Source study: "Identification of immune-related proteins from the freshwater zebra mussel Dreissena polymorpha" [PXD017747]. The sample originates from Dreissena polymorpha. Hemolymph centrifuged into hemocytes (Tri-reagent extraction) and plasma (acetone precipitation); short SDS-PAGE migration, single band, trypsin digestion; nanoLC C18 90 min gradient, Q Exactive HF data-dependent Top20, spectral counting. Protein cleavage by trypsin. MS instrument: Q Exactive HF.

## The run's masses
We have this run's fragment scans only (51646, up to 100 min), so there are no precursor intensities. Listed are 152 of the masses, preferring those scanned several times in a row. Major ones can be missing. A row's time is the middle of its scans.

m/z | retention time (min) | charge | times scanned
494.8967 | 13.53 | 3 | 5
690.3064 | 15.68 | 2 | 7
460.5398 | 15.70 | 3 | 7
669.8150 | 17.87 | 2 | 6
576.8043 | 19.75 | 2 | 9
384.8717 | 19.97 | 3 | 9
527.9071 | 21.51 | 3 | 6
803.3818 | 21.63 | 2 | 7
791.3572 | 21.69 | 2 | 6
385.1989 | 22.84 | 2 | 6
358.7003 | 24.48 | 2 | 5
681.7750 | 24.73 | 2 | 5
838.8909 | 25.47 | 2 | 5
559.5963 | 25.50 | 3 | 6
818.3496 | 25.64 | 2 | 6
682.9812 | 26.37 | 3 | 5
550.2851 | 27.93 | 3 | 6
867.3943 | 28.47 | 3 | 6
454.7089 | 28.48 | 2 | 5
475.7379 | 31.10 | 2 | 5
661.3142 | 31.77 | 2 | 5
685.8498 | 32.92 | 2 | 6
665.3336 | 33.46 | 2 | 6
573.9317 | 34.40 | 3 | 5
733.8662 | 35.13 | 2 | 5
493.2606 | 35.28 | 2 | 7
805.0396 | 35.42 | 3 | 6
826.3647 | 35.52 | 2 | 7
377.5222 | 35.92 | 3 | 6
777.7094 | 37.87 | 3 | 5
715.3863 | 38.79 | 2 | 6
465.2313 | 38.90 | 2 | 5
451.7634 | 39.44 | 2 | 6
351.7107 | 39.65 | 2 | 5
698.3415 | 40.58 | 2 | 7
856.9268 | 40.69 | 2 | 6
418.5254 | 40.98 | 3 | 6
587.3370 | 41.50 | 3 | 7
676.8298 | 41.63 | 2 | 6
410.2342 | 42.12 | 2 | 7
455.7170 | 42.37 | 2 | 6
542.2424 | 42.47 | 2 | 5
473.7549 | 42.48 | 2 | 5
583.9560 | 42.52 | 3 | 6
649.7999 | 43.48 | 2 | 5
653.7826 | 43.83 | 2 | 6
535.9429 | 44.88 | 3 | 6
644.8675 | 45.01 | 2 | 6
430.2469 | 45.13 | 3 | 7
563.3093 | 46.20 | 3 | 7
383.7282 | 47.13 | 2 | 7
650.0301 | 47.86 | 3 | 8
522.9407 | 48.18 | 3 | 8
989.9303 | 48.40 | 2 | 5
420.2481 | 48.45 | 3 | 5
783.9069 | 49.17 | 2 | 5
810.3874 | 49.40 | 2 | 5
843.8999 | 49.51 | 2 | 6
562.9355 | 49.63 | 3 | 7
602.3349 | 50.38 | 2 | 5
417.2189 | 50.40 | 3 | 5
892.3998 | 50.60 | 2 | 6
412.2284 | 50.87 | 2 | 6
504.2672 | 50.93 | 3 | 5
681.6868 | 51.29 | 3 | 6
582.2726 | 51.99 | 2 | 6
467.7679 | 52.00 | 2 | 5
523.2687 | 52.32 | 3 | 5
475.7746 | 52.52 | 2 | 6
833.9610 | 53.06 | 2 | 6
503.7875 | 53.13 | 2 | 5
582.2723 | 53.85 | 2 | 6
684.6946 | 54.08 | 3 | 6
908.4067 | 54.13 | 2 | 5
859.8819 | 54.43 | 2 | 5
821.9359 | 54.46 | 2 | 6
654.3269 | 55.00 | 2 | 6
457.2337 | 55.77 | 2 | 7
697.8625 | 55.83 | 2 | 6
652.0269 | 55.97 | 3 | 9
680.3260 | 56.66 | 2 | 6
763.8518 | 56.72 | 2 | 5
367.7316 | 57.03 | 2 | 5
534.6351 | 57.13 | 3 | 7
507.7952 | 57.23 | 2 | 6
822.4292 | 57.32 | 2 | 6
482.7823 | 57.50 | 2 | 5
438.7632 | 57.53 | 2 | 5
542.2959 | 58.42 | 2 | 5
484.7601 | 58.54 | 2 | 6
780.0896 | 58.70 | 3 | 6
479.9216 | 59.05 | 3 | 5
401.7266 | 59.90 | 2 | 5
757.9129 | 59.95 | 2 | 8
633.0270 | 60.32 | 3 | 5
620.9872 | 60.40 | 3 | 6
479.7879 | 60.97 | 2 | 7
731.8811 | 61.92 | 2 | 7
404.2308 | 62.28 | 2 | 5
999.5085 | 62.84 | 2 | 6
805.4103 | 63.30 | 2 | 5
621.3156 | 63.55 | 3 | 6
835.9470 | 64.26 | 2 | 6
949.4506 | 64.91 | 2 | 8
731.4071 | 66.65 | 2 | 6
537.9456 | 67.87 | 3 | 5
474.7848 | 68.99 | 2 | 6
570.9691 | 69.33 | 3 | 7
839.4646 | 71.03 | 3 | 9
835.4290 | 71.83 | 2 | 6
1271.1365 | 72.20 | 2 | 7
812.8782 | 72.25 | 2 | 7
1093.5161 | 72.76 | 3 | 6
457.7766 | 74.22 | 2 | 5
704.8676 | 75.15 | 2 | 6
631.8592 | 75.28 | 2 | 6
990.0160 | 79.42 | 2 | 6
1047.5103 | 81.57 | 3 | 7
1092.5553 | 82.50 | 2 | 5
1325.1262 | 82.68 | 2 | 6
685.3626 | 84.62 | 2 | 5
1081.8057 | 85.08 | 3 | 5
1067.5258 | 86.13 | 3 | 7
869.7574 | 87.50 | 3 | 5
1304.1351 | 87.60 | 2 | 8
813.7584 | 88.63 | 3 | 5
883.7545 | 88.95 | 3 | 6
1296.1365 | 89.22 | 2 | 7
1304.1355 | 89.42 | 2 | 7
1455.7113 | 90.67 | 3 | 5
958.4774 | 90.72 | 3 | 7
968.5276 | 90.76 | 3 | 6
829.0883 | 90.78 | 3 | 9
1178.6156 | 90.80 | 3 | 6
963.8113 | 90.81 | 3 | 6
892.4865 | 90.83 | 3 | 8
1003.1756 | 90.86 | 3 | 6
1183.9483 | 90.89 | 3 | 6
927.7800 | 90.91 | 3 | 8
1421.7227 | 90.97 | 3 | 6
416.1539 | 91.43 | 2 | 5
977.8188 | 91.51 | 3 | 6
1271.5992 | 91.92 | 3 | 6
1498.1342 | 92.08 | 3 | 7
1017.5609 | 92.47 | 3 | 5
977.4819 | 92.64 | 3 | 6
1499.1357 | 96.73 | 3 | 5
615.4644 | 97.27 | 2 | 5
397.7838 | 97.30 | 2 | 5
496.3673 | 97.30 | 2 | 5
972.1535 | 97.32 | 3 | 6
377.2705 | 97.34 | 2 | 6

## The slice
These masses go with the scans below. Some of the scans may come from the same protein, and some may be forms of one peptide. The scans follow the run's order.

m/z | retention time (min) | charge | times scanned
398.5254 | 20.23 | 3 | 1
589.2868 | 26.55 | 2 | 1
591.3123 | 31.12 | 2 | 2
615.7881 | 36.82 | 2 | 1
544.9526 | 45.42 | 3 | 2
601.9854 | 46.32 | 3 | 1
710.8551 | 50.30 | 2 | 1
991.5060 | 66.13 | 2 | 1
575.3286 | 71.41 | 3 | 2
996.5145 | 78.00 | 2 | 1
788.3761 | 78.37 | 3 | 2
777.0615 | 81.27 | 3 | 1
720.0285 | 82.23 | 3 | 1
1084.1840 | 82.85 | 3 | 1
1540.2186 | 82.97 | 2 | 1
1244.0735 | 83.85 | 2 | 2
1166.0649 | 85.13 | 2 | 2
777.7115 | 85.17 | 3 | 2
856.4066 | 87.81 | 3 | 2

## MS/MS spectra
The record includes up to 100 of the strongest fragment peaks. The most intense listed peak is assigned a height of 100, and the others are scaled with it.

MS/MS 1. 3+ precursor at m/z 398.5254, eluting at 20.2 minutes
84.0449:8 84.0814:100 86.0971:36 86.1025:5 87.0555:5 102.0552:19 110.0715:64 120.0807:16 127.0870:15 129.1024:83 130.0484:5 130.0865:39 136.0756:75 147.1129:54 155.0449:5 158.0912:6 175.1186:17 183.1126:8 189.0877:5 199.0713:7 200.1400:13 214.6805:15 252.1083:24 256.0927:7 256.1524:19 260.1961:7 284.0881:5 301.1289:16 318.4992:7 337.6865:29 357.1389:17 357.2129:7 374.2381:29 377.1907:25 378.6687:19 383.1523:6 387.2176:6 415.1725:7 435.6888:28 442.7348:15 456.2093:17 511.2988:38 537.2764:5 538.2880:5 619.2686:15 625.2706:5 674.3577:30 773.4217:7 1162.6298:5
What each peak is: 84.0814 immonium K-17, 129.1024 y1-18, 136.0756 immonium Y, 110.0715 immonium H, 147.1129 y1, 130.0865 y1-17, 511.2988 y4, 86.0971 immonium L/I, 674.3577 y5, 374.2381 y3, 337.6865 y5^2, 377.1907 precursor-64^3, 252.1083 internal HN, 102.0552 immonium E, 256.1524 y4^2, 357.1389 b4-64, 456.2093 b5-64, 301.1289 internal YH, 619.2686 b6-64, 442.7348 y7-18^2, 84.0449 immonium E-18, 773.4217 y6, 260.1961 y2, 357.2129 y3-17, 415.1725 internal YHN, 387.2176 y6^2, 87.0555 immonium N
Putative IDs:
1. M[+15.9949]GSEVYHNLK, 0.99
Protein: Enolase (DPMN_159151, A0A9D4IQG2)

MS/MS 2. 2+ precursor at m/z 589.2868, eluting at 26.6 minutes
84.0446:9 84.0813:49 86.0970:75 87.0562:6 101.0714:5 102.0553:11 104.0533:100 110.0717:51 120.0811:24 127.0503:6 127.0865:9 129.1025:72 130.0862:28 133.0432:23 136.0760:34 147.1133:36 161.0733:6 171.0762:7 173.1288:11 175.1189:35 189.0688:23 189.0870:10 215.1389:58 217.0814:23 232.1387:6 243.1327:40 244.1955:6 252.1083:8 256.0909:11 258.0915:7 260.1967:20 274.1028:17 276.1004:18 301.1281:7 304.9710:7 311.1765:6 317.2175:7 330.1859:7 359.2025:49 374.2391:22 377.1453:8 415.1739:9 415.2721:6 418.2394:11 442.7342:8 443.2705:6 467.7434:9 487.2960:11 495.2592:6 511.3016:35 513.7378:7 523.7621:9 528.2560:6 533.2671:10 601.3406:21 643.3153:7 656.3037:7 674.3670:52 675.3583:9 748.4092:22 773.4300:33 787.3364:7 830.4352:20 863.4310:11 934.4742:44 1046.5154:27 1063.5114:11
Compared with scan 1, this peptide measures about 16.00 Da lighter. The peaks in common include that scan's y1, y2, y3, y4, y5 and y6.
What each peak is: 104.0533 immonium M, 86.0970 immonium L/I, 129.1025 y1-18, 674.3670 y5, 110.0717 immonium H, 84.0813 immonium K-17, 147.1133 y1, 511.3016 y4, 136.0760 immonium Y, 773.4300 y6, 130.0862 y1-17, 1046.5154 y9, 189.0688 b2, 217.0814 internal SE, 374.2391 y3, 260.1967 y2, 276.1004 b3, 274.1028 internal GSE, 256.0909 internal GSE-18, 102.0553 immonium E, 189.0870 internal SE-28, 523.7621 y9^2, 415.1739 internal YHN, 84.0446 immonium E-18, 442.7342 y7-18^2, 252.1083 internal HN, 258.0915 b3-18, 301.1281 internal YH, 495.2592 y8^2, 528.2560 internal YHNL, 87.0562 immonium N, 161.0733 a2
Putative IDs:
1. MGSEVYHNLK, 0.99
Protein: Enolase (DPMN_159151, A0A9D4IQG2)

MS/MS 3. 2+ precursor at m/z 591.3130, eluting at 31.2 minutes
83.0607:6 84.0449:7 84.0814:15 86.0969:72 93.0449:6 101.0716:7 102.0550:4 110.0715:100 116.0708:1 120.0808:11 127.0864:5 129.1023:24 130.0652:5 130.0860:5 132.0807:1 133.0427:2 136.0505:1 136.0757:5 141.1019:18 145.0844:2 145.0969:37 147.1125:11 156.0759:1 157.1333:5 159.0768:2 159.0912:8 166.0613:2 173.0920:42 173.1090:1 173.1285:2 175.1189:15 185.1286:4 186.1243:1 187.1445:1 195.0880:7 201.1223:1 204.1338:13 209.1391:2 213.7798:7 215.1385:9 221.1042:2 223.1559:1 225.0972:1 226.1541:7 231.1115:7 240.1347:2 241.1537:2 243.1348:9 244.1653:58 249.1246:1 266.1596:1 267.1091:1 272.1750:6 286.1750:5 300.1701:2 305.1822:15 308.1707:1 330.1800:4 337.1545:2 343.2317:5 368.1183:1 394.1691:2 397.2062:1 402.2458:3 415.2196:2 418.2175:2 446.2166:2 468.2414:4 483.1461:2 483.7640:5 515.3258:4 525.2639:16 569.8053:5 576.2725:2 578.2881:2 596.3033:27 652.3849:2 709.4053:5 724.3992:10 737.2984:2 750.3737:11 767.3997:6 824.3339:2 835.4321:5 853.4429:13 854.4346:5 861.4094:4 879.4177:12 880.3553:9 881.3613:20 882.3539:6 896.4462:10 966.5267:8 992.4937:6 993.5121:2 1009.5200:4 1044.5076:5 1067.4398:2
What each peak is: 86.0969 immonium L/I, 173.0920 b2, 145.0969 a2, 596.3033 y6, 129.1023 y1-18, 525.2639 y5, 305.1822 y3, 84.0814 immonium K-17, 204.1338 y2, 879.4177 y8-17, 147.1125 y1, 750.3737 y7-17, 896.4462 y8, 84.0449 immonium E-18, 992.4937 y9-17, 767.3997 y7, 136.0757 immonium Y, 130.0860 y1-17, 286.1750 b3, 468.2414 y4, 1009.5200 y9, 102.0550 immonium E, 415.2196 b4, 578.2881 y6-18, 397.2062 b4-18, 186.1243 y2-18
Putative IDs:
1. TAIEK[+43.0058]AGYTGK, 0.90
Protein: Enolase (DPMN_159151, A0A9D4IQG2)

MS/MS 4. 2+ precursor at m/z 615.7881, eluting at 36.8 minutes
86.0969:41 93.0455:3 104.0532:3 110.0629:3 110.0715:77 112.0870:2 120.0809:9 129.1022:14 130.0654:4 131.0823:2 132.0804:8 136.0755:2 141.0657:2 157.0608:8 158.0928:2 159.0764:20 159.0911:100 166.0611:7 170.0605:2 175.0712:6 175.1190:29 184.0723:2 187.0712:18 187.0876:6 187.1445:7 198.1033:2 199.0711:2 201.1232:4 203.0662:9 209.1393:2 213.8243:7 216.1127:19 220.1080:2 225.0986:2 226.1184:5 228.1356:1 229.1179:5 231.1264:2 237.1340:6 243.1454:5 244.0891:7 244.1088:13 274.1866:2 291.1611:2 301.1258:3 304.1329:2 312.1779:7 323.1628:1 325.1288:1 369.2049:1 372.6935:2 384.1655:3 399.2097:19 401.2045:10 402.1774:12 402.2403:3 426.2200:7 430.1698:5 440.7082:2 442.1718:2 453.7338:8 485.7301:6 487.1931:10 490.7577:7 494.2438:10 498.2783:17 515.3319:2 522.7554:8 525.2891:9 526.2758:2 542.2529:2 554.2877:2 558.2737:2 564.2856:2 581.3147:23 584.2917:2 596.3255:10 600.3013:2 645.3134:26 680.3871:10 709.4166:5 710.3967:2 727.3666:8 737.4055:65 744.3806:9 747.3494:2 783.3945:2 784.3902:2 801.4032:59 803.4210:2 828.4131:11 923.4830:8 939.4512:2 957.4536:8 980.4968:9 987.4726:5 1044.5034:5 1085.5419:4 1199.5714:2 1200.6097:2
What each peak is: 159.0911 immonium W, 110.0715 immonium H, 737.4055 y7-64, 801.4032 y7, 175.1190 y1, 645.3134 y5, 581.3147 y5-64, 159.0764 a2, 216.1127 internal GW-28, 399.2097 y3, 187.0712 b2, 498.2783 y4, 244.1088 internal GW, 402.1774 a4, 487.1931 b5, 494.2438 y8^2, 680.3871 y6-64, 401.2045 y7^2, 744.3806 y6, 923.4830 y8-64, 522.7554 y9^2, 490.7577 y9-64^2, 312.1779 y2, 485.7301 y8-17^2, 1044.5034 y9, 430.1698 b4, 104.0532 immonium M, 225.0986 internal SH, 526.2758 y10-64^2, 304.1329 internal GVM[+15.9949], 372.6935 y6^2, 558.2737 y10^2, 158.0928 y1-17, 291.1611 y5-64^2, 112.0870 immonium R-17, 783.3945 y7-18, 323.1628 y5^2, 369.2049 y7-64^2
Putative IDs:
1. DAGWGVM[+15.9949]VSHR, 0.99
Protein: Enolase (DPMN_159151, A0A9D4IQG2)
Likely interfering peptide: SDIDTINKETMAVNHR (3+), giving 203.0662 b2, 426.2200 y3, 525.2891 y4, 596.3255 y5, 727.3666 y6, 828.4131 y7, 957.4536 y8

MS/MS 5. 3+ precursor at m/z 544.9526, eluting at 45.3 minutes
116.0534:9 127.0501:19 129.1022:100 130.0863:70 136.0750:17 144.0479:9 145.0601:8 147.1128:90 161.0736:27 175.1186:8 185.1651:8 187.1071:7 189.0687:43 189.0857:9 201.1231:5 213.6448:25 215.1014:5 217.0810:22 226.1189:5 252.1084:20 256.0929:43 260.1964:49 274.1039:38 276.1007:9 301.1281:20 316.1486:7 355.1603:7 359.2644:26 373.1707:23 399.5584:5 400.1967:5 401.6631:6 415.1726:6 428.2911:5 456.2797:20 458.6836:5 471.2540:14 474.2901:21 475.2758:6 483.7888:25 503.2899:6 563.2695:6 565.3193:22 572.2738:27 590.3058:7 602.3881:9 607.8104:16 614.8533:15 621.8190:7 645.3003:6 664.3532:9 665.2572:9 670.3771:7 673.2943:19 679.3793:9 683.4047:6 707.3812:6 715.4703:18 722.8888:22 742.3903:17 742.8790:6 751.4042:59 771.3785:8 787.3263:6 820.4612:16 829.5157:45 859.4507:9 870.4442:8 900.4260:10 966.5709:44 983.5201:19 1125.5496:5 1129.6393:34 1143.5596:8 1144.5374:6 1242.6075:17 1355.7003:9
Compared with scan 2, the neutral mass is about 455.28 Da heavier. The peaks in common include scan 2's b2, b3, y1 and y2. Shifted by that mass, divided by the ion's charge: that scan's y3 to 829.5157 (y7 here), y4 to 966.5709 (y8 here), y5 to 1129.6393 (y9 here), y8^2 to 722.8888 (y12^2 here), y9^2 to 751.4042 (y13^2 here).
What each peak is: 129.1022 y1-18, 147.1128 y1, 130.0863 y1-17, 751.4042 y13^2, 260.1964 y2, 829.5157 y7, 966.5709 y8, 256.0929 internal GSE-18, 189.0687 b2, 274.1039 internal GSE, 1129.6393 y9, 161.0736 a2, 359.2644 y3, 483.7888 y8^2, 373.1707 internal GSEV, 565.3193 y9^2, 217.0810 internal SE, 722.8888 y12^2, 474.2901 y4, 301.1281 internal YH, 252.1084 internal HN, 456.2797 y4-18, 127.0501 internal GS-18, 715.4703 y6, 742.3903 y13-18^2, 136.0750 immonium Y, 614.8533 y10^2, 471.2540 internal NLKD, 679.3793 y11^2, 602.3881 y5, 276.1007 b3, 189.0857 internal SE-28, 145.0601 internal GS, 670.3771 y11-18^2, 187.1071 internal DV-28, 316.1486 internal SEV, 742.8790 y13-17^2, 415.1726 internal YHN, 475.2758 y8-17^2, 215.1014 internal DV, 400.1967 internal VYH
Putative IDs:
1. MGSEVYHNLKDVIK, 0.99
Protein: Enolase (DPMN_159151, A0A9D4IQG2)

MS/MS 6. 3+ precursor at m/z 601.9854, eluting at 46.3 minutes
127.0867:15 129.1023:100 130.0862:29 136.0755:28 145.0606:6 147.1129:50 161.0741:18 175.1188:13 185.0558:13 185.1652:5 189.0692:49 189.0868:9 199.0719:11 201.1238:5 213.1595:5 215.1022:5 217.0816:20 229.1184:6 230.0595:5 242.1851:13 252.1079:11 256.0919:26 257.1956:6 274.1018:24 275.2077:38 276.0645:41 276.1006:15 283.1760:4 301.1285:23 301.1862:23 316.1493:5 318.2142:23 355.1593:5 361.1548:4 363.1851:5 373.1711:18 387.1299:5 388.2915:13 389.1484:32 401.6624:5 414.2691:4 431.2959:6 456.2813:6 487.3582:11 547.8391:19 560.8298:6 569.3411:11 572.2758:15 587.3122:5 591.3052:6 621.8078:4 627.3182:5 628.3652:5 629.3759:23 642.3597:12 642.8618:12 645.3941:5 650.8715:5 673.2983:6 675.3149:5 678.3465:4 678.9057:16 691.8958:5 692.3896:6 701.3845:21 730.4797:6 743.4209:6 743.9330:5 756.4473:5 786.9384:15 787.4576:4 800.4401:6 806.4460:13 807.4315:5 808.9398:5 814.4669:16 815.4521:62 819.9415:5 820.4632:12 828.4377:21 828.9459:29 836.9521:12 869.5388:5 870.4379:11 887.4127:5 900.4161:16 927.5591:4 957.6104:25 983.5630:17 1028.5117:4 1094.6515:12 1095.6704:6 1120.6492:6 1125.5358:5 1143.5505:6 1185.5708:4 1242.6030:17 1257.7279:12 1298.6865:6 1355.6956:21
What each peak is: no ion series assigned
Putative IDs: unknown

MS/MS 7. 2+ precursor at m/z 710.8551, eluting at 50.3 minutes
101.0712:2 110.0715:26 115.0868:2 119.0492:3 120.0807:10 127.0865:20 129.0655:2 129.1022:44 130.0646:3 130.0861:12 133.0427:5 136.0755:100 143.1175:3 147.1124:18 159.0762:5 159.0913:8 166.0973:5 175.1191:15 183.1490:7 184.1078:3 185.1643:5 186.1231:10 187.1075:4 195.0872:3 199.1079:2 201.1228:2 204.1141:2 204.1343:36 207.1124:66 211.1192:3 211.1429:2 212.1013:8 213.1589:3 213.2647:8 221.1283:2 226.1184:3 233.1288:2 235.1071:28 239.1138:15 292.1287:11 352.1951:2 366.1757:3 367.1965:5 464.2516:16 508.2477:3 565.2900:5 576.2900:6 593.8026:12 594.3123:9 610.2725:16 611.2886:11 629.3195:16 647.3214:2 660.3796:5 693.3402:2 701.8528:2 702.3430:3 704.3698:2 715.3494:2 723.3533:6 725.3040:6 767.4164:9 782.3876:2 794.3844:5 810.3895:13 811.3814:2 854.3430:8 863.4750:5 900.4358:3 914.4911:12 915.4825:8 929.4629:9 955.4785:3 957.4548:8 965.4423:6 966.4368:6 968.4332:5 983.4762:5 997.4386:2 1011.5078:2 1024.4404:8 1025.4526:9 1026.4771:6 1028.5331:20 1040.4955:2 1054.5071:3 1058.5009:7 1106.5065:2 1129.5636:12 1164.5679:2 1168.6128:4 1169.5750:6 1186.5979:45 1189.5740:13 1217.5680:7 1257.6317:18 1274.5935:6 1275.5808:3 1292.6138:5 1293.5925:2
What each peak is: 136.0755 immonium Y, 207.1124 a2, 1186.5979 y10, 129.1022 y1-18, 204.1343 y2, 235.1071 b2, 1028.5331 y8, 147.1124 y1, 1257.6317 y11, 629.3195 y11^2, 464.2516 y4, 1189.5740 a10, 810.3895 b7, 130.0861 y1-17, 593.8026 y10^2, 1129.5636 y9, 914.4911 y7, 292.1287 b3, 120.0807 immonium F, 186.1231 y2-18, 929.4629 a8, 767.4164 y6, 957.4548 b8, 1217.5680 b10, 1169.5750 y10-17, 1274.5935 b11, 367.1965 y3, 565.2900 y9^2, 159.0762 internal GT, 187.1075 y2-17, 702.3430 precursor-17^2, 1054.5071 b9, 101.0712 internal AG-28, 129.0655 internal AG, 1011.5078 y8-17, 782.3876 a7, 701.8528 precursor-18^2
Putative IDs:
1. YAGTNFRFPYGK, 0.99
Protein: Enolase (DPMN_159151, A0A9D4IQG2)

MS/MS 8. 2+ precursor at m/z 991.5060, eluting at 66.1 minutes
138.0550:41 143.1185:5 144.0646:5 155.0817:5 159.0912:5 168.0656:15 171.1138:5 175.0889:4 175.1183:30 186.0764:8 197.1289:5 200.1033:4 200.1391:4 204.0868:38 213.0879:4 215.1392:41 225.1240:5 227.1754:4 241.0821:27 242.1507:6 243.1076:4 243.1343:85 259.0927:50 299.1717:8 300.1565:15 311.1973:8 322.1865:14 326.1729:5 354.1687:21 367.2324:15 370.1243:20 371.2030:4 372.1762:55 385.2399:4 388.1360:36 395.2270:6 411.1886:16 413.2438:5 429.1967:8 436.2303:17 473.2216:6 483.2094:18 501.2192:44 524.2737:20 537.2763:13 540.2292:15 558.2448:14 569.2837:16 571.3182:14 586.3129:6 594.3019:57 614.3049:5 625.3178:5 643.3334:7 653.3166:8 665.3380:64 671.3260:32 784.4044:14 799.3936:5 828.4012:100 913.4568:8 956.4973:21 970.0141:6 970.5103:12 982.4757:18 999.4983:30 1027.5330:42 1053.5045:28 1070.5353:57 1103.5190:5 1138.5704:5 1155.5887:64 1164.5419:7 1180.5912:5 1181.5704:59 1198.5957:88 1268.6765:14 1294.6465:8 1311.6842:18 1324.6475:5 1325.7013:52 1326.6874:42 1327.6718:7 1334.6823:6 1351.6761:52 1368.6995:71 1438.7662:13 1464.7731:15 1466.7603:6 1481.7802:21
What each peak is: 828.4012 y7, 1198.5957 y10, 243.1343 b2, 1368.6995 y12, 665.3380 y6, 1181.5704 y10-17, 1070.5353 y9, 594.3019 y5, 372.1762 b3, 1351.6761 y12-17, 259.0927 internal EE, 501.2192 b4, 215.1392 a2, 388.1360 internal EEE, 671.3260 b6, 175.1183 y1, 999.4983 y8, 1053.5045 y9-17, 241.0821 internal EE-18, 354.1687 b3-18, 1481.7802 y13, 370.1243 internal EEE-18, 483.2094 b4-18, 1311.6842 y11, 982.4757 y8-17, 436.2303 y3, 1464.7731 y13-17, 300.1565 internal ELG, 322.1865 y2, 784.4044 b7, 537.2763 y4, 653.3166 b6-18, 1294.6465 y11-17, 299.1717 internal GIQ, 429.1967 internal EELG, 643.3334 a6, 473.2216 a4, 242.1507 internal IQ, 171.1138 internal LG, 614.3049 b5, 143.1185 internal LG-28, 1180.5912 y10-18, 225.1240 b2-18, 371.2030 internal QAK[+43.0058], 200.1033 internal QA
Putative IDs:
1. IEEELGIQAK[+43.0058]YAGTNFR, 0.90
Protein: Enolase (DPMN_159151, A0A9D4IQG2)

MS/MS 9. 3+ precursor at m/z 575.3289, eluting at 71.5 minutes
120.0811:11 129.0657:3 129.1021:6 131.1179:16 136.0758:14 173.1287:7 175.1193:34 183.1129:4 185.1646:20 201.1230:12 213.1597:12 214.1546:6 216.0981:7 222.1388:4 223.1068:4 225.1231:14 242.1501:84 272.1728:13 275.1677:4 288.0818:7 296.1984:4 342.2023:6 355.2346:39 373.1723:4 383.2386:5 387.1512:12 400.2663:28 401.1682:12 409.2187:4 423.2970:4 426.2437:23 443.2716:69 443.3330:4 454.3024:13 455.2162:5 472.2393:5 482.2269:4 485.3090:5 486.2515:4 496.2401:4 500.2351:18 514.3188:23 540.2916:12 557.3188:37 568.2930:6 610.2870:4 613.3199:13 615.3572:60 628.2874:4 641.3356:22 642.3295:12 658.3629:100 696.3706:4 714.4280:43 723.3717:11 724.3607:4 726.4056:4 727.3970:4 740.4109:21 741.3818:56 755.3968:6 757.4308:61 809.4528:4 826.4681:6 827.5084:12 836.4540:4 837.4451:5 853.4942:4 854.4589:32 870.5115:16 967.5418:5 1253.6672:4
What each peak is: 658.3629 y5, 242.1501 b2, 443.2716 y3, 757.4308 y6, 741.3818 b7, 355.2346 b3, 557.3188 y4, 175.1193 y1, 854.4589 b8, 426.2437 y3-17, 641.3356 y5-17, 740.4109 y6-17, 185.1646 internal IV-28, 870.5115 y7, 225.1231 b2-17, 454.3024 b4, 540.2916 y4-17, 201.1230 internal VT, 387.1512 internal VGDD, 401.1682 internal GDDL, 213.1597 internal IV, 723.3717 b7-18, 288.0818 internal GDD, 216.0981 internal TN, 173.1287 internal VT-28, 342.2023 internal DLL, 214.1546 a2, 826.4681 a8, 967.5418 b9, 837.4451 b8-17, 853.4942 y7-17, 222.1388 y3^2, 724.3607 b7-17, 836.4540 b8-18, 183.1129 internal VT-18
Putative IDs:
1. IQIVGDDLLVTNPK[+43.0058]R, 0.90
Protein: Enolase (DPMN_159151, A0A9D4IQG2)

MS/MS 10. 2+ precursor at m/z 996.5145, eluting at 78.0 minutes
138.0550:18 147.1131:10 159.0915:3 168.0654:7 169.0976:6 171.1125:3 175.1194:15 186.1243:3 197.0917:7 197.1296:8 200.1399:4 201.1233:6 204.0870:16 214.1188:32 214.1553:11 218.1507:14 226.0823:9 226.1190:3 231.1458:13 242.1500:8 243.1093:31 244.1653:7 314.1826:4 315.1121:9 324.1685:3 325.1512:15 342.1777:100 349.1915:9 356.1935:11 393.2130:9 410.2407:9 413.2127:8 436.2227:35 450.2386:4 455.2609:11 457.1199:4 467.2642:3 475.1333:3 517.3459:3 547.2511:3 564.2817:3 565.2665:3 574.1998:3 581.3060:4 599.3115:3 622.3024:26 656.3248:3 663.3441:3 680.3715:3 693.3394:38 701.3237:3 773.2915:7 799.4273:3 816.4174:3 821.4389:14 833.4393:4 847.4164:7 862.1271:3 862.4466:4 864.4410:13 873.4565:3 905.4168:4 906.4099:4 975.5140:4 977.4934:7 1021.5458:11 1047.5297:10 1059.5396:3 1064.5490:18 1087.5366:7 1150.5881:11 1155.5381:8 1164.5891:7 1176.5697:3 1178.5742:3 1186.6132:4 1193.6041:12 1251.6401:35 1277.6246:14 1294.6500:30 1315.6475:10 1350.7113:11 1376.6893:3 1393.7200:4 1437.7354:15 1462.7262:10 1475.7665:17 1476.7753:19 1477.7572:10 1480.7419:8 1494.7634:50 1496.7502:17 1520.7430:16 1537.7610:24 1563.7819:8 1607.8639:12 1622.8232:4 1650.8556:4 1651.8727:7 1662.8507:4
What each peak is: 342.1777 b3, 693.3394 y6, 436.2227 y4, 214.1188 b2, 243.1093 internal NQ, 1294.6500 y11, 622.3024 y5, 1537.7610 y14, 1064.5490 y9, 1520.7430 y14-17, 325.1512 b3-17, 1277.6246 y11-17, 218.1507 y2, 864.4410 y7, 1193.6041 y10, 356.1935 internal NQI, 455.2609 b4, 214.1553 internal QI-28, 147.1131 y1, 1047.5297 y9-17, 1462.7262 y13-18, 349.1915 y3, 1480.7419 y13, 413.2127 internal NQIG, 242.1500 internal QI, 1651.8727 y15+i, 197.0917 b2-17, 847.4164 y7-17, 201.1233 y2-17, 200.1399 y2-18, 581.3060 b6-18, 1650.8556 y15, 314.1826 a3, 1393.7200 y12, 159.0915 immonium W, 324.1685 b3-18, 171.1125 internal IG, 1176.5697 y10-17, 186.1243 a2, 680.3715 b7-18, 599.3115 b6, 1376.6893 y12-17, 799.4273 b8
Putative IDs:
1. VNQIGSVTESIK[+43.0058]AWSMAK, 0.90
Protein: Enolase (DPMN_159151, A0A9D4IQG2)

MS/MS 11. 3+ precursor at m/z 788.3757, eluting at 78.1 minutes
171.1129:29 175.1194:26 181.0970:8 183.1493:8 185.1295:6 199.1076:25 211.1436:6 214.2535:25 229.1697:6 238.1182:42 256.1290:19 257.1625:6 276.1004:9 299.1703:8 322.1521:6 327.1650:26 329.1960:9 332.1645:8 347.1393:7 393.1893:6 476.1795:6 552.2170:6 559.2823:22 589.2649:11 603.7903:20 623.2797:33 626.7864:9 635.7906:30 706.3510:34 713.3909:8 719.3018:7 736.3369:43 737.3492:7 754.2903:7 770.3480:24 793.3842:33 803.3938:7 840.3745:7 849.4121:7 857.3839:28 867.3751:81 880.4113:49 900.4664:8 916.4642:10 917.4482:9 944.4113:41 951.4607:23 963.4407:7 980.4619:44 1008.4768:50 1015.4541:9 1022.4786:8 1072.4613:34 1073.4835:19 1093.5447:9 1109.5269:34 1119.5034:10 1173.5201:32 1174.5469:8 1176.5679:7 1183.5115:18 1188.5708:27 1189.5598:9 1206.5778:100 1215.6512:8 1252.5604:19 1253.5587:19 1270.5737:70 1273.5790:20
What each peak is: 1206.5778 y12-64, 867.3751 b7, 1270.5737 y12, 1008.4768 y10-64, 880.4113 y8-64, 980.4619 b8, 736.3369 b6, 238.1182 internal PTG-18, 944.4113 y8, 1109.5269 y11-64, 1072.4613 y10, 706.3510 y6-64, 793.3842 y7-64, 623.2797 y5, 1173.5201 y11, 635.7906 y12^2, 171.1129 internal PT-28, 857.3839 y7, 327.1650 internal PTGA, 175.1194 y1, 199.1076 internal PT, 770.3480 y6, 559.2823 y5-64, 603.7903 y12-64^2, 256.1290 internal PTG, 1253.5587 y12-17, 1252.5604 y12-18, 589.2649 b5, 916.4642 b8-64, 1015.4541 y9, 276.1004 internal M[+15.9949]Q, 329.1960 y3-64, 626.7864 y12-18^2, 1093.5447 b9, 183.1493 internal LP-28, 181.0970 internal PT-18, 332.1645 b3, 719.3018 b6-17, 963.4407 b8-17, 347.1393 internal AM[+15.9949]Q, 211.1436 internal LP, 393.1893 y3, 322.1521 y2, 476.1795 internal AM[+15.9949]QE, 185.1295 b2
Putative IDs:
1. LAM[+15.9949]QEFMILPTGASSFTEAM[+15.9949]R, 0.99
Protein: Enolase (DPMN_159151, A0A9D4IQG2)

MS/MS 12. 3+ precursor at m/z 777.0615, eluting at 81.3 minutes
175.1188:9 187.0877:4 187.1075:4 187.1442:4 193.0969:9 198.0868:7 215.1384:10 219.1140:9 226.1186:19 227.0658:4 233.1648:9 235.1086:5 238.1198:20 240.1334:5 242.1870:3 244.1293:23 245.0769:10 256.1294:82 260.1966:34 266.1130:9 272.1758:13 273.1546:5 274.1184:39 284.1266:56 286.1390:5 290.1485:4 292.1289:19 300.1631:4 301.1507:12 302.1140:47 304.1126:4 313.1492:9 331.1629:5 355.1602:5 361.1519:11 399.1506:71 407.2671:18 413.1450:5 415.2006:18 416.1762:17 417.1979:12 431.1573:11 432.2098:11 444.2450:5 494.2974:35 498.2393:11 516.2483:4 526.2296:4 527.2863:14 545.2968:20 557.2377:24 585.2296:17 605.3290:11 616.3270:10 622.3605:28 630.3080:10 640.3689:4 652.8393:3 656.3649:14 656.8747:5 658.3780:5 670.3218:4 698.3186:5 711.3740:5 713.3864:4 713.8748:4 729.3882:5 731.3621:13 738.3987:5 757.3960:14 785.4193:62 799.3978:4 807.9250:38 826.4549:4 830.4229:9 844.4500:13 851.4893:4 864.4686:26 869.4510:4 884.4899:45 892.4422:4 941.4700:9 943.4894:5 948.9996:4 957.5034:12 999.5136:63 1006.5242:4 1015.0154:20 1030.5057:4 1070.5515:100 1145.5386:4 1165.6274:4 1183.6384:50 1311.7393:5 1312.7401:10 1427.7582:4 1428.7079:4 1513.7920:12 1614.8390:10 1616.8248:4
What each peak is: 1070.5515 y9, 399.1506 b3-17, 999.5136 y8, 785.4193 y6, 284.1266 b2-17, 1183.6384 y10, 302.1140 internal DW, 884.4899 y7, 274.1184 internal DW-28, 807.9250 y14^2, 494.2974 y4, 260.1966 y2, 622.3605 y5, 864.4686 y15^2, 244.1293 internal DK, 1015.0154 y17^2, 292.1289 internal YQ, 407.2671 y3, 415.2006 internal DWL, 585.2296 b4-17, 416.1762 b3, 757.3960 y13^2, 656.3649 y11^2, 957.5034 y16^2, 1513.7920 y13, 417.1979 internal LTSD, 301.1507 b2, 605.3290 y5-17, 432.2098 internal TSDK, 431.1573 internal EDW, 1614.8390 y14, 215.1384 internal LT, 245.0769 internal ED, 630.3080 b10^2, 313.1492 internal SDK-18, 1311.7393 y11, 235.1086 internal SF, 331.1629 internal SDK, 698.3186 b5-17, 273.1546 a2, 286.1390 internal ADV, 413.1450 internal EDW-18, 444.2450 internal SDKL, 304.1126 internal TSD, 526.2296 internal YQSF, 227.0658 internal ED-18, 713.8748 y12^2, 187.1442 internal LT-28, 1165.6274 y10-18, 799.3978 y14-17^2, 948.9996 y16-17^2, 516.2483 internal DWLT, 242.1870 y2-18
Putative IDs:
1. K[+43.0058]EDWLTSDKLADVYQSFIK, 0.90
Protein: Enolase (DPMN_159151, A0A9D4IQG2)

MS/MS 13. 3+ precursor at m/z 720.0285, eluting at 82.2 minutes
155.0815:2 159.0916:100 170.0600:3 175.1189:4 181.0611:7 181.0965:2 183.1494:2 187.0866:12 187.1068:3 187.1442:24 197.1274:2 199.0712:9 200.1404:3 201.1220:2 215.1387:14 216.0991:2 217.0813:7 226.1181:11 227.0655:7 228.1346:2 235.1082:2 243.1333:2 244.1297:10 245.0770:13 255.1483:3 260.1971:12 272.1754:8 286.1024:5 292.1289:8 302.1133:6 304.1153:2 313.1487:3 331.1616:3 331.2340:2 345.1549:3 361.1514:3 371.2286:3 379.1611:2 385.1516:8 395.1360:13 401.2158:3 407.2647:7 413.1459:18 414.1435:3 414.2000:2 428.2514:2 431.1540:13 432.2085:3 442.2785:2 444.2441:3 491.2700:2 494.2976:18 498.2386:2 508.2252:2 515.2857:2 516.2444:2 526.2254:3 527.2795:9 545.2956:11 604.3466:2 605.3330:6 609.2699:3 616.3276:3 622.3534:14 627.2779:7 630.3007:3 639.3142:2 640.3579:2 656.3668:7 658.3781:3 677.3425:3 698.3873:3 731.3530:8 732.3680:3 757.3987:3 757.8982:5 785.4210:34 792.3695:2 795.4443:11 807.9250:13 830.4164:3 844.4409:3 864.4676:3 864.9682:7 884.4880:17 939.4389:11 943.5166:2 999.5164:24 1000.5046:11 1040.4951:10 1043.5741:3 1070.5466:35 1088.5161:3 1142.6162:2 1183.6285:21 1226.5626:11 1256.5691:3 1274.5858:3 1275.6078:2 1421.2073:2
Compared with scan 12, the neutral mass is about 171.10 Da lighter. Shared peaks include that scan's y7, y8, y9, y10, y11^2, y13^2, y14^2 and y15^2. Moved by the same mass: scan 12's b3 to 245.0770 (b2 here).
What each peak is: 159.0916 immonium W, 1070.5466 y9, 785.4210 y6, 187.1442 internal LT-28, 999.5164 y8, 1183.6285 y10, 494.2976 y4, 413.1459 b3-18, 884.4880 y7, 622.3534 y5, 215.1387 internal LT, 431.1540 b3, 245.0770 b2, 807.9250 y14^2, 260.1971 y2, 244.1297 internal DK, 292.1289 internal YQ, 217.0813 a2, 627.2779 b5-18, 227.0655 b2-18, 407.2647 y3, 656.3668 y11^2, 605.3330 y5-17, 302.1133 internal DW, 286.1024 internal TSD-18, 444.2441 internal SDKL, 361.1514 internal YQS-18, 432.2085 internal TSDK, 526.2254 b4-18, 331.1616 internal SDK, 864.4676 y15^2, 1274.5858 b11, 1256.5691 b11-18, 757.3987 y13^2, 1088.5161 b9, 401.2158 internal WLT, 313.1487 internal SDK-18, 197.1274 internal LT-18, 379.1611 internal YQS, 304.1153 internal TSD, 604.3466 y5-18, 428.2514 internal DKLA, 516.2444 internal DWLT, 235.1082 internal SF, 216.0991 internal QS
Putative IDs:
1. EDWLTSDKLADVYQSFIK, 0.99
Protein: Enolase (DPMN_159151, A0A9D4IQG2)

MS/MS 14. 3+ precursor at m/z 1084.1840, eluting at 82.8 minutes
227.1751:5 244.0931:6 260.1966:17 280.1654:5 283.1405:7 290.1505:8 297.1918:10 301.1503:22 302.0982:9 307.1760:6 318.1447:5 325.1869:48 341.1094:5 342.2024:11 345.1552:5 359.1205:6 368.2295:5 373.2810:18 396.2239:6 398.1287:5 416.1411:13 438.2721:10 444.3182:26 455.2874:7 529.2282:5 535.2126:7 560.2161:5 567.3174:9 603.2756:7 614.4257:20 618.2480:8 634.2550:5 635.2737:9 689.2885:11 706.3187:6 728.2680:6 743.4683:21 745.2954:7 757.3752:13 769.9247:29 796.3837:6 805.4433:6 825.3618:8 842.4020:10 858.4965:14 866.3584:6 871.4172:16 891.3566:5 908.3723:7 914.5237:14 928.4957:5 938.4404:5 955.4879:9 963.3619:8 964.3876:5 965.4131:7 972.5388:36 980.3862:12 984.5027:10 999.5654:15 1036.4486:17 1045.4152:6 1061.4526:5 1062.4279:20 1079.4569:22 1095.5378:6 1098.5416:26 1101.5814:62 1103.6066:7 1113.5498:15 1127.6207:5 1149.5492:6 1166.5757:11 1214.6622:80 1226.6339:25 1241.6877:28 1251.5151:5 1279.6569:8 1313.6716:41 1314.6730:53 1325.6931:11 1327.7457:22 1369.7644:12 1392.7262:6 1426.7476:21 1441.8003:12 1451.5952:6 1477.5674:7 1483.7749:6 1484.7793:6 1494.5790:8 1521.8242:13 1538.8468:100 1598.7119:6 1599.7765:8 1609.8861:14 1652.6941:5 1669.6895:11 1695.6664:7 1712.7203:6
What each peak is: 1538.8468 y14, 1214.6622 y11, 1101.5814 y10, 325.1869 internal PNI, 972.5388 y9, 769.9247 y14^2, 444.3182 y4, 1327.7457 y12, 1079.4569 b9, 743.4683 y7, 614.4257 y6, 1062.4279 b9-17, 373.2810 y3, 260.1966 y2, 1609.8861 y15, 858.4965 y8, 1521.8242 y14-17, 416.1411 internal NDEG, 980.3862 b8, 1441.8003 y13, 689.2885 b6-17, 438.2721 internal PNIL, 635.2737 b5, 302.0982 internal GDE, 567.3174 internal PNILE, 1494.5790 b14, 963.3619 b8-17, 618.2480 b5-17, 1695.6664 b16-17, 1477.5674 b14-17, 283.1405 internal APN, 706.3187 b6, 244.0931 internal QD, 359.1205 internal END, 396.2239 internal APNI, 307.1760 a2, 866.3584 b7, 805.4433 y15^2, 1712.7203 b16, 227.1751 internal IL, 1251.5151 b11, 1061.4526 b9-18, 341.1094 internal END-18, 318.1447 b5^2
Putative IDs:
1. K[+43.0058]YGQDAC[+57.0215]NVGDEGGFAPNILENDEGLALLK, 0.70
2. [+43.0058]-KYGQDAC[+57.0215]NVGDEGGFAPNILENDEGLALLK, 0.15
Protein: Enolase (DPMN_159151, A0A9D4IQG2)

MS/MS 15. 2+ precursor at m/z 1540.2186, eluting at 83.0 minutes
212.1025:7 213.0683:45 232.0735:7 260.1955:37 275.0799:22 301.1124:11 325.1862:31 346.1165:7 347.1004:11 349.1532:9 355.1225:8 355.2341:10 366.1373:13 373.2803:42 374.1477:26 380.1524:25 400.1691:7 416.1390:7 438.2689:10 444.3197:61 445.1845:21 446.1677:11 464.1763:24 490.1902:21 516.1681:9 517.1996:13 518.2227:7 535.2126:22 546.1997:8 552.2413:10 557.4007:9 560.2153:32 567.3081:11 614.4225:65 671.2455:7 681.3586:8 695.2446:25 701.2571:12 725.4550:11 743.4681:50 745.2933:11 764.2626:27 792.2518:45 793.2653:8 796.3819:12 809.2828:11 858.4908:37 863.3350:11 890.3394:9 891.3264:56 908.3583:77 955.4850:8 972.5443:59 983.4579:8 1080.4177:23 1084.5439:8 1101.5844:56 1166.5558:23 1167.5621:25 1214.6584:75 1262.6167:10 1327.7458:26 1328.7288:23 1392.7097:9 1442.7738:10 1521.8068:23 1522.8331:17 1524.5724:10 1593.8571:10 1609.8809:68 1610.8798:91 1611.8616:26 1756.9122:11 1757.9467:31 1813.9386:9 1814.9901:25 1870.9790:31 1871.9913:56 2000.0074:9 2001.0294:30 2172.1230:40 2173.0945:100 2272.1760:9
What each peak is: 1610.8798 y15+i, 908.3583 b8, 1214.6584 y11, 1609.8809 y15, 614.4225 y6, 444.3197 y4, 972.5443 y9, 1871.9913 y18+i, 1101.5844 y10, 891.3264 b8-17, 743.4681 y7, 792.2518 b7-17, 373.2803 y3, 2172.1230 y21, 858.4908 y8, 260.1955 y2, 325.1862 internal PNI, 1870.9790 y18, 1327.7458 y12, 374.1477 internal C[+57.0215]NV, 695.2446 b6, 464.1763 b4, 1521.8068 y14-17, 1080.4177 b10, 275.0799 internal C[+57.0215]N, 535.2126 b5, 445.1845 internal AC[+57.0215]NV, 517.1996 b5-18, 347.1004 internal DAC[+57.0215], 446.1677 b4-18, 809.2828 b7, 301.1124 internal GQD, 725.4550 y7-18, 438.2689 internal PNIL, 355.2341 internal GLAL, 1524.5724 b15-17, 1813.9386 y17, 890.3394 b8-18, 349.1532 b3, 2000.0074 y19, 557.4007 y5, 1084.5439 y10-17, 681.3586 internal PNILEN, 212.1025 internal PN, 232.0735 internal AC[+57.0215], 416.1390 internal NDEG, 346.1165 internal AC[+57.0215]N
Putative IDs:
1. YGQDAC[+57.0215]NVGDEGGFAPNILENDEGLALLK, 0.99
Protein: Enolase (DPMN_159151, A0A9D4IQG2)

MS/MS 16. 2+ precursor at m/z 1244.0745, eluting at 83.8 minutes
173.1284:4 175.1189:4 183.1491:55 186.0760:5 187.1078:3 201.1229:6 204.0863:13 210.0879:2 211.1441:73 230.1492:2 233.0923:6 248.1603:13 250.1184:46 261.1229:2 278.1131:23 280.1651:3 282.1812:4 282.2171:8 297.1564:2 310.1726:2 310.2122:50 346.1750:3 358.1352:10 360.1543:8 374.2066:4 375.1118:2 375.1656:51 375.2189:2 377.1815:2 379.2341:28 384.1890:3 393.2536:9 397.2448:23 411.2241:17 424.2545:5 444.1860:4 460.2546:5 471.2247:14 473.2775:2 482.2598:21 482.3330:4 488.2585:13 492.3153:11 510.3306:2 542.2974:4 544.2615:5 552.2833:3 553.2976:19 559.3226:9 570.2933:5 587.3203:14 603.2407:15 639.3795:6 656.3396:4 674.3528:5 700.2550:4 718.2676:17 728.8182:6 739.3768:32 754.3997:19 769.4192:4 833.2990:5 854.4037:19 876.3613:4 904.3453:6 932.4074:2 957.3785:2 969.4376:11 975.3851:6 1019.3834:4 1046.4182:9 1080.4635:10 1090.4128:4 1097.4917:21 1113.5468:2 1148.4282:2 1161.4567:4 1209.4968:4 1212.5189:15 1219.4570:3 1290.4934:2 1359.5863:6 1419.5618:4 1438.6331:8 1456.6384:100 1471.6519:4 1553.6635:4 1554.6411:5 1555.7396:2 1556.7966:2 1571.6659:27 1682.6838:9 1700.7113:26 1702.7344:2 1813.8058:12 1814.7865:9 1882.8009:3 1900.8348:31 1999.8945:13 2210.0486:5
What each peak is: 1456.6384 y12, 211.1441 internal PI, 183.1491 internal PI-28, 375.1656 b3, 310.2122 internal PIV, 250.1184 a2, 739.3768 y6, 1900.8348 y16, 1571.6659 y13, 1700.7113 y14, 397.2448 internal PIVS, 278.1131 b2, 482.2598 y4, 1097.4917 y9, 553.2976 y5, 854.4037 y7, 718.2676 internal PFDQDD, 411.2241 y3, 603.2407 internal PFDQD, 1212.5189 y10, 587.3203 b5, 471.2247 b4-17, 248.1603 y2, 1999.8945 y17, 1813.8058 y15, 969.4376 y8, 358.1352 b3-17, 1080.4635 y9-17, 1682.6838 y14-18, 559.3226 a5, 360.1543 internal DPF, 1438.6331 y12-18, 728.8182 y12^2, 1359.5863 y11, 201.1229 internal SI, 1554.6411 y13-17, 570.2933 b5-17, 2210.0486 y19, 674.3528 b6, 656.3396 b6-18, 374.2066 internal YPI, 173.1284 internal SI-28, 769.4192 b7-18, 444.1860 internal DWAA, 1553.6635 y13-18, 187.1078 internal VS, 1882.8009 y16-18, 261.1229 internal YP, 510.3306 internal PIVSI, 473.2775 internal YPIV, 230.1492 y2-18
Putative IDs:
1. NYPIVSIEDPFDQDDWAAYTK, 0.99
Protein: Enolase (DPMN_159151, A0A9D4IQG2)

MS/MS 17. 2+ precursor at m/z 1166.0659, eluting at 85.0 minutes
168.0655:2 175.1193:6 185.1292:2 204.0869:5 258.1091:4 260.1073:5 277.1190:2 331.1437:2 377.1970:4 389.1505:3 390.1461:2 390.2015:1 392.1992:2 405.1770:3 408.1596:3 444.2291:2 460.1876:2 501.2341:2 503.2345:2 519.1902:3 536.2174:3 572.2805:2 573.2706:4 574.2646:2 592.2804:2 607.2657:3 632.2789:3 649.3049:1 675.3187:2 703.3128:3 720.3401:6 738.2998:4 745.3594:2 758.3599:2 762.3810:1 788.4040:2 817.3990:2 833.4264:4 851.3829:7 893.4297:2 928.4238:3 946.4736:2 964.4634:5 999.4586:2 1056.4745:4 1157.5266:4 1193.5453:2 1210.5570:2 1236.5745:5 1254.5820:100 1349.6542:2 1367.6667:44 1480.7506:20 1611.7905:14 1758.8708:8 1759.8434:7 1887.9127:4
What each peak is: 1254.5820 y12, 1367.6667 y13, 1480.7506 y14, 1611.7905 y15, 1758.8708 y16, 851.3829 b7, 175.1193 y1, 720.3401 b6, 1236.5745 y12-18, 260.1073 internal MQ, 964.4634 b8, 258.1091 internal QE, 1056.4745 y10, 1157.5266 y11, 573.2706 b5, 1887.9127 y17, 377.1970 y3, 389.1505 internal MQE, 408.1596 internal EFM, 536.2174 internal MQEF, 405.1770 internal QEF, 703.3128 b6-17, 928.4238 y8, 277.1190 internal EF, 460.1876 internal AMQE, 331.1437 internal AMQ, 1349.6542 y13-18, 999.4586 y9, 392.1992 internal FMI, 444.2291 b4, 185.1292 b2, 501.2341 internal PTGASS, 390.1461 internal EFM-18
Putative IDs:
1. LAMQEFMILPTGASSFTEAMR, 0.99
Protein: Enolase (DPMN_159151, A0A9D4IQG2)

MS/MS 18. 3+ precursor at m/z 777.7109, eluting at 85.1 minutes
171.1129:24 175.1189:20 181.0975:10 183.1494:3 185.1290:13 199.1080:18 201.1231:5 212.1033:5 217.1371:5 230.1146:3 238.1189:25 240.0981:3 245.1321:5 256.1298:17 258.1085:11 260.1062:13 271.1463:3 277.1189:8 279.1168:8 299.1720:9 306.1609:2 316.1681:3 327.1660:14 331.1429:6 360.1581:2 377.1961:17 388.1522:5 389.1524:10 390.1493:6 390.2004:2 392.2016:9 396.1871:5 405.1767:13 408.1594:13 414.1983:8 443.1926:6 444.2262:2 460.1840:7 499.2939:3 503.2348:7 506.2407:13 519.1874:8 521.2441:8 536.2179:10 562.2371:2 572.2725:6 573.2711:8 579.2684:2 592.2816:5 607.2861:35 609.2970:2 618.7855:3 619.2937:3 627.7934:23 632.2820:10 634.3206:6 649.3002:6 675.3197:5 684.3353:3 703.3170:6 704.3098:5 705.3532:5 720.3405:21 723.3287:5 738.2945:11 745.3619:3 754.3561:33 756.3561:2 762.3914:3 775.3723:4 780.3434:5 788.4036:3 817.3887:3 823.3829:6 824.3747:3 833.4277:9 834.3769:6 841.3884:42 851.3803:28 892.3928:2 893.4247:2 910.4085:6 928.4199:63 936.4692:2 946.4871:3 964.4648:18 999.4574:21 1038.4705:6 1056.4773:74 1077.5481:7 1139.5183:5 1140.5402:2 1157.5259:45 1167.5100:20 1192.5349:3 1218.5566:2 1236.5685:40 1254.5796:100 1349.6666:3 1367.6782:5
The same neutral mass as scan 17, in a different charge state and at about the same time. The peaks in common include that scan's b8, y1, y3, y8, y9, y10, y11 and y12.
What each peak is: 1254.5796 y12, 1056.4773 y10, 928.4199 y8, 1157.5259 y11, 841.3884 y7, 1236.5685 y12-18, 607.2861 y5, 754.3561 y6, 851.3803 b7, 238.1189 internal PTG-18, 171.1129 internal PT-28, 627.7934 y12^2, 720.3405 b6, 999.4574 y9, 175.1189 y1, 964.4648 b8, 199.1080 internal PT, 256.1298 internal PTG, 377.1961 y3, 327.1660 internal PTGA, 506.2407 y4, 260.1062 internal MQ, 185.1290 b2, 405.1767 internal QEF, 408.1594 internal EFM, 258.1085 internal QE, 389.1524 internal MQE, 536.2179 internal MQEF, 181.0975 internal PT-18, 392.2016 internal FMI, 573.2711 b5, 279.1168 internal FM, 414.1983 internal PTGAS, 277.1189 internal EF, 521.2441 internal EFMI, 1077.5481 b9, 460.1840 internal AMQE, 1038.4705 y10-18, 703.3170 b6-17, 331.1429 internal AMQ, 390.1493 internal EFM-18, 910.4085 y8-18, 823.3829 y7-18, 245.1321 internal MI, 1139.5183 y11-18, 212.1033 internal TGA-18, 217.1371 internal MI-28, 240.0981 internal QE-18, 618.7855 y12-18^2, 230.1146 internal TGA, 684.3353 y13^2, 316.1681 b3, 444.2262 b4, 306.1609 y2, 579.2684 y11^2, 936.4692 a8
Putative IDs:
1. LAMQEFMILPTGASSFTEAMR, 0.99
Protein: Enolase (DPMN_159151, A0A9D4IQG2)

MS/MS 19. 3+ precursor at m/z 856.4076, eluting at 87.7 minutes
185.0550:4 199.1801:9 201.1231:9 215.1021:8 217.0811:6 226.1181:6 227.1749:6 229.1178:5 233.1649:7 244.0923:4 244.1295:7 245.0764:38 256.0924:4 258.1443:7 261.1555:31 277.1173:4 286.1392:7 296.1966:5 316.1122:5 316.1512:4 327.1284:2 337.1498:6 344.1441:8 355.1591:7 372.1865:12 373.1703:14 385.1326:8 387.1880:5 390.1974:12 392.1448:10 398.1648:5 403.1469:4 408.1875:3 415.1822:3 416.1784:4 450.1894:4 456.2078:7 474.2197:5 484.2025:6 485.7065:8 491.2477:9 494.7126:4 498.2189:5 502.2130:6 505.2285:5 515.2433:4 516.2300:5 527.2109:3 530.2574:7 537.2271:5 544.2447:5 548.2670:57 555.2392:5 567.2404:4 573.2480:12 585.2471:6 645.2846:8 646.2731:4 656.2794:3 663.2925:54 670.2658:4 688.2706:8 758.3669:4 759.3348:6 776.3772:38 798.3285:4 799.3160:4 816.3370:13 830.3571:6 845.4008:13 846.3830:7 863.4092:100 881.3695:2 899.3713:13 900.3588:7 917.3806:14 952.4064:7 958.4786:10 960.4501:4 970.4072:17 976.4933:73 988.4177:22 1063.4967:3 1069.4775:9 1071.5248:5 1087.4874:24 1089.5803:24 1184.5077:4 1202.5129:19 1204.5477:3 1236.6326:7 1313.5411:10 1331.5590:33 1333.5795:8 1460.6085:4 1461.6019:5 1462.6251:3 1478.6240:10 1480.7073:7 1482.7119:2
What each peak is: 863.4092 y8, 976.4933 y9, 548.2670 y5, 663.2925 y6, 776.3772 y7, 245.0764 internal DE, 1331.5590 b13, 261.1555 y2, 1089.5803 y10, 1087.4874 b11, 988.4177 b10, 1202.5129 b12, 970.4072 b10-18, 917.3806 b9, 373.1703 b4, 816.3370 b8, 899.3713 b9-18, 845.4008 y8-18, 390.1974 y3, 372.1865 y3-18, 573.2480 b6, 958.4786 y9-18, 1478.6240 b14, 1313.5411 b13-18, 392.1448 internal DEF, 491.2477 y4, 201.1231 internal LS, 199.1801 internal LL-28, 1069.4775 b11-18, 215.1021 internal VD, 645.2846 y6-18, 344.1441 internal VDE, 688.2706 b7, 846.3830 y8-17, 258.1443 b3, 1236.6326 y11, 244.1295 y2-17, 530.2574 y5-18, 900.3588 b9-17, 286.1392 internal GLD, 1480.7073 y13, 355.1591 b4-18, 217.0811 internal DE-28, 502.2130 b5, 484.2025 b5-18, 227.1749 internal LL, 1461.6019 b14-17, 474.2197 y4-17, 229.1178 internal LD, 387.1880 internal TAVD, 555.2392 b6-18, 316.1122 internal DEA, 505.2285 internal DEFL, 646.2731 y6-17, 316.1512 internal SLD, 1460.6085 b14-18, 758.3669 y7-18, 244.0923 internal DQ, 798.3285 b8-18, 1184.5077 b12-18, 670.2658 b7-18, 799.3160 b8-17, 416.1784 internal ADQT, 403.1469 internal DGTE, 277.1173 internal EF, 415.1822 internal GLDE
Putative IDs:
1. SGLDEADQTAVDEFLLSLDGTENK, 0.99
Protein: Enolase (DPMN_159151, A0A9D4IQG2)

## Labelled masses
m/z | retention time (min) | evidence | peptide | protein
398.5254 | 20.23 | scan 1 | M[+15.9949]GSEVYHNLK | Enolase (A0A9D4IQG2)
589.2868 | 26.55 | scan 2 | MGSEVYHNLK | Enolase (A0A9D4IQG2)
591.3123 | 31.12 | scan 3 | TAIEK[+43.0058]AGYTGK | Enolase (A0A9D4IQG2)
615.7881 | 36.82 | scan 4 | DAGWGVM[+15.9949]VSHR | Enolase (A0A9D4IQG2)
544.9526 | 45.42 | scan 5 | MGSEVYHNLKDVIK | Enolase (A0A9D4IQG2)
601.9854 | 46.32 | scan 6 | unknown | -
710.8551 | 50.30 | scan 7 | YAGTNFRFPYGK | Enolase (A0A9D4IQG2)
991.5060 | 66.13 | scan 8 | IEEELGIQAK[+43.0058]YAGTNFR | Enolase (A0A9D4IQG2)
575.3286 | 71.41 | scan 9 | IQIVGDDLLVTNPK[+43.0058]R | Enolase (A0A9D4IQG2)
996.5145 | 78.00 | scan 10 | VNQIGSVTESIK[+43.0058]AWSMAK | Enolase (A0A9D4IQG2)
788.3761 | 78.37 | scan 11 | LAM[+15.9949]QEFMILPTGASSFTEAM[+15.9949]R | Enolase (A0A9D4IQG2)
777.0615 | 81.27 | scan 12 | K[+43.0058]EDWLTSDKLADVYQSFIK | Enolase (A0A9D4IQG2)
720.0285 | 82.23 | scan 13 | EDWLTSDKLADVYQSFIK | Enolase (A0A9D4IQG2)
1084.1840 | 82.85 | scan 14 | K[+43.0058]YGQDAC[+57.0215]NVGDEGGFAPNILENDEGLALLK (site uncertain) | Enolase (A0A9D4IQG2)
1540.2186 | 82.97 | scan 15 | YGQDAC[+57.0215]NVGDEGGFAPNILENDEGLALLK | Enolase (A0A9D4IQG2)
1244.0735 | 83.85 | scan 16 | NYPIVSIEDPFDQDDWAAYTK | Enolase (A0A9D4IQG2)
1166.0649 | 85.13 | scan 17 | LAMQEFMILPTGASSFTEAMR | Enolase (A0A9D4IQG2)
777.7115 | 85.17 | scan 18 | LAMQEFMILPTGASSFTEAMR | Enolase (A0A9D4IQG2)
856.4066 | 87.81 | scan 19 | SGLDEADQTAVDEFLLSLDGTENK | Enolase (A0A9D4IQG2)

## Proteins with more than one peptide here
- Scans 1, 2, 3, 4, 5, 7, 8, 9, 10, 11, 12, 13, 14, 15, 16, 17, 18 and 19: 15 peptides of Enolase (DPMN_159151, A0A9D4IQG2). These scans cover residues 80-103, 163-197, 199-239, 268-307, 314-328, 345-373 and 414-435 of its 436 residues.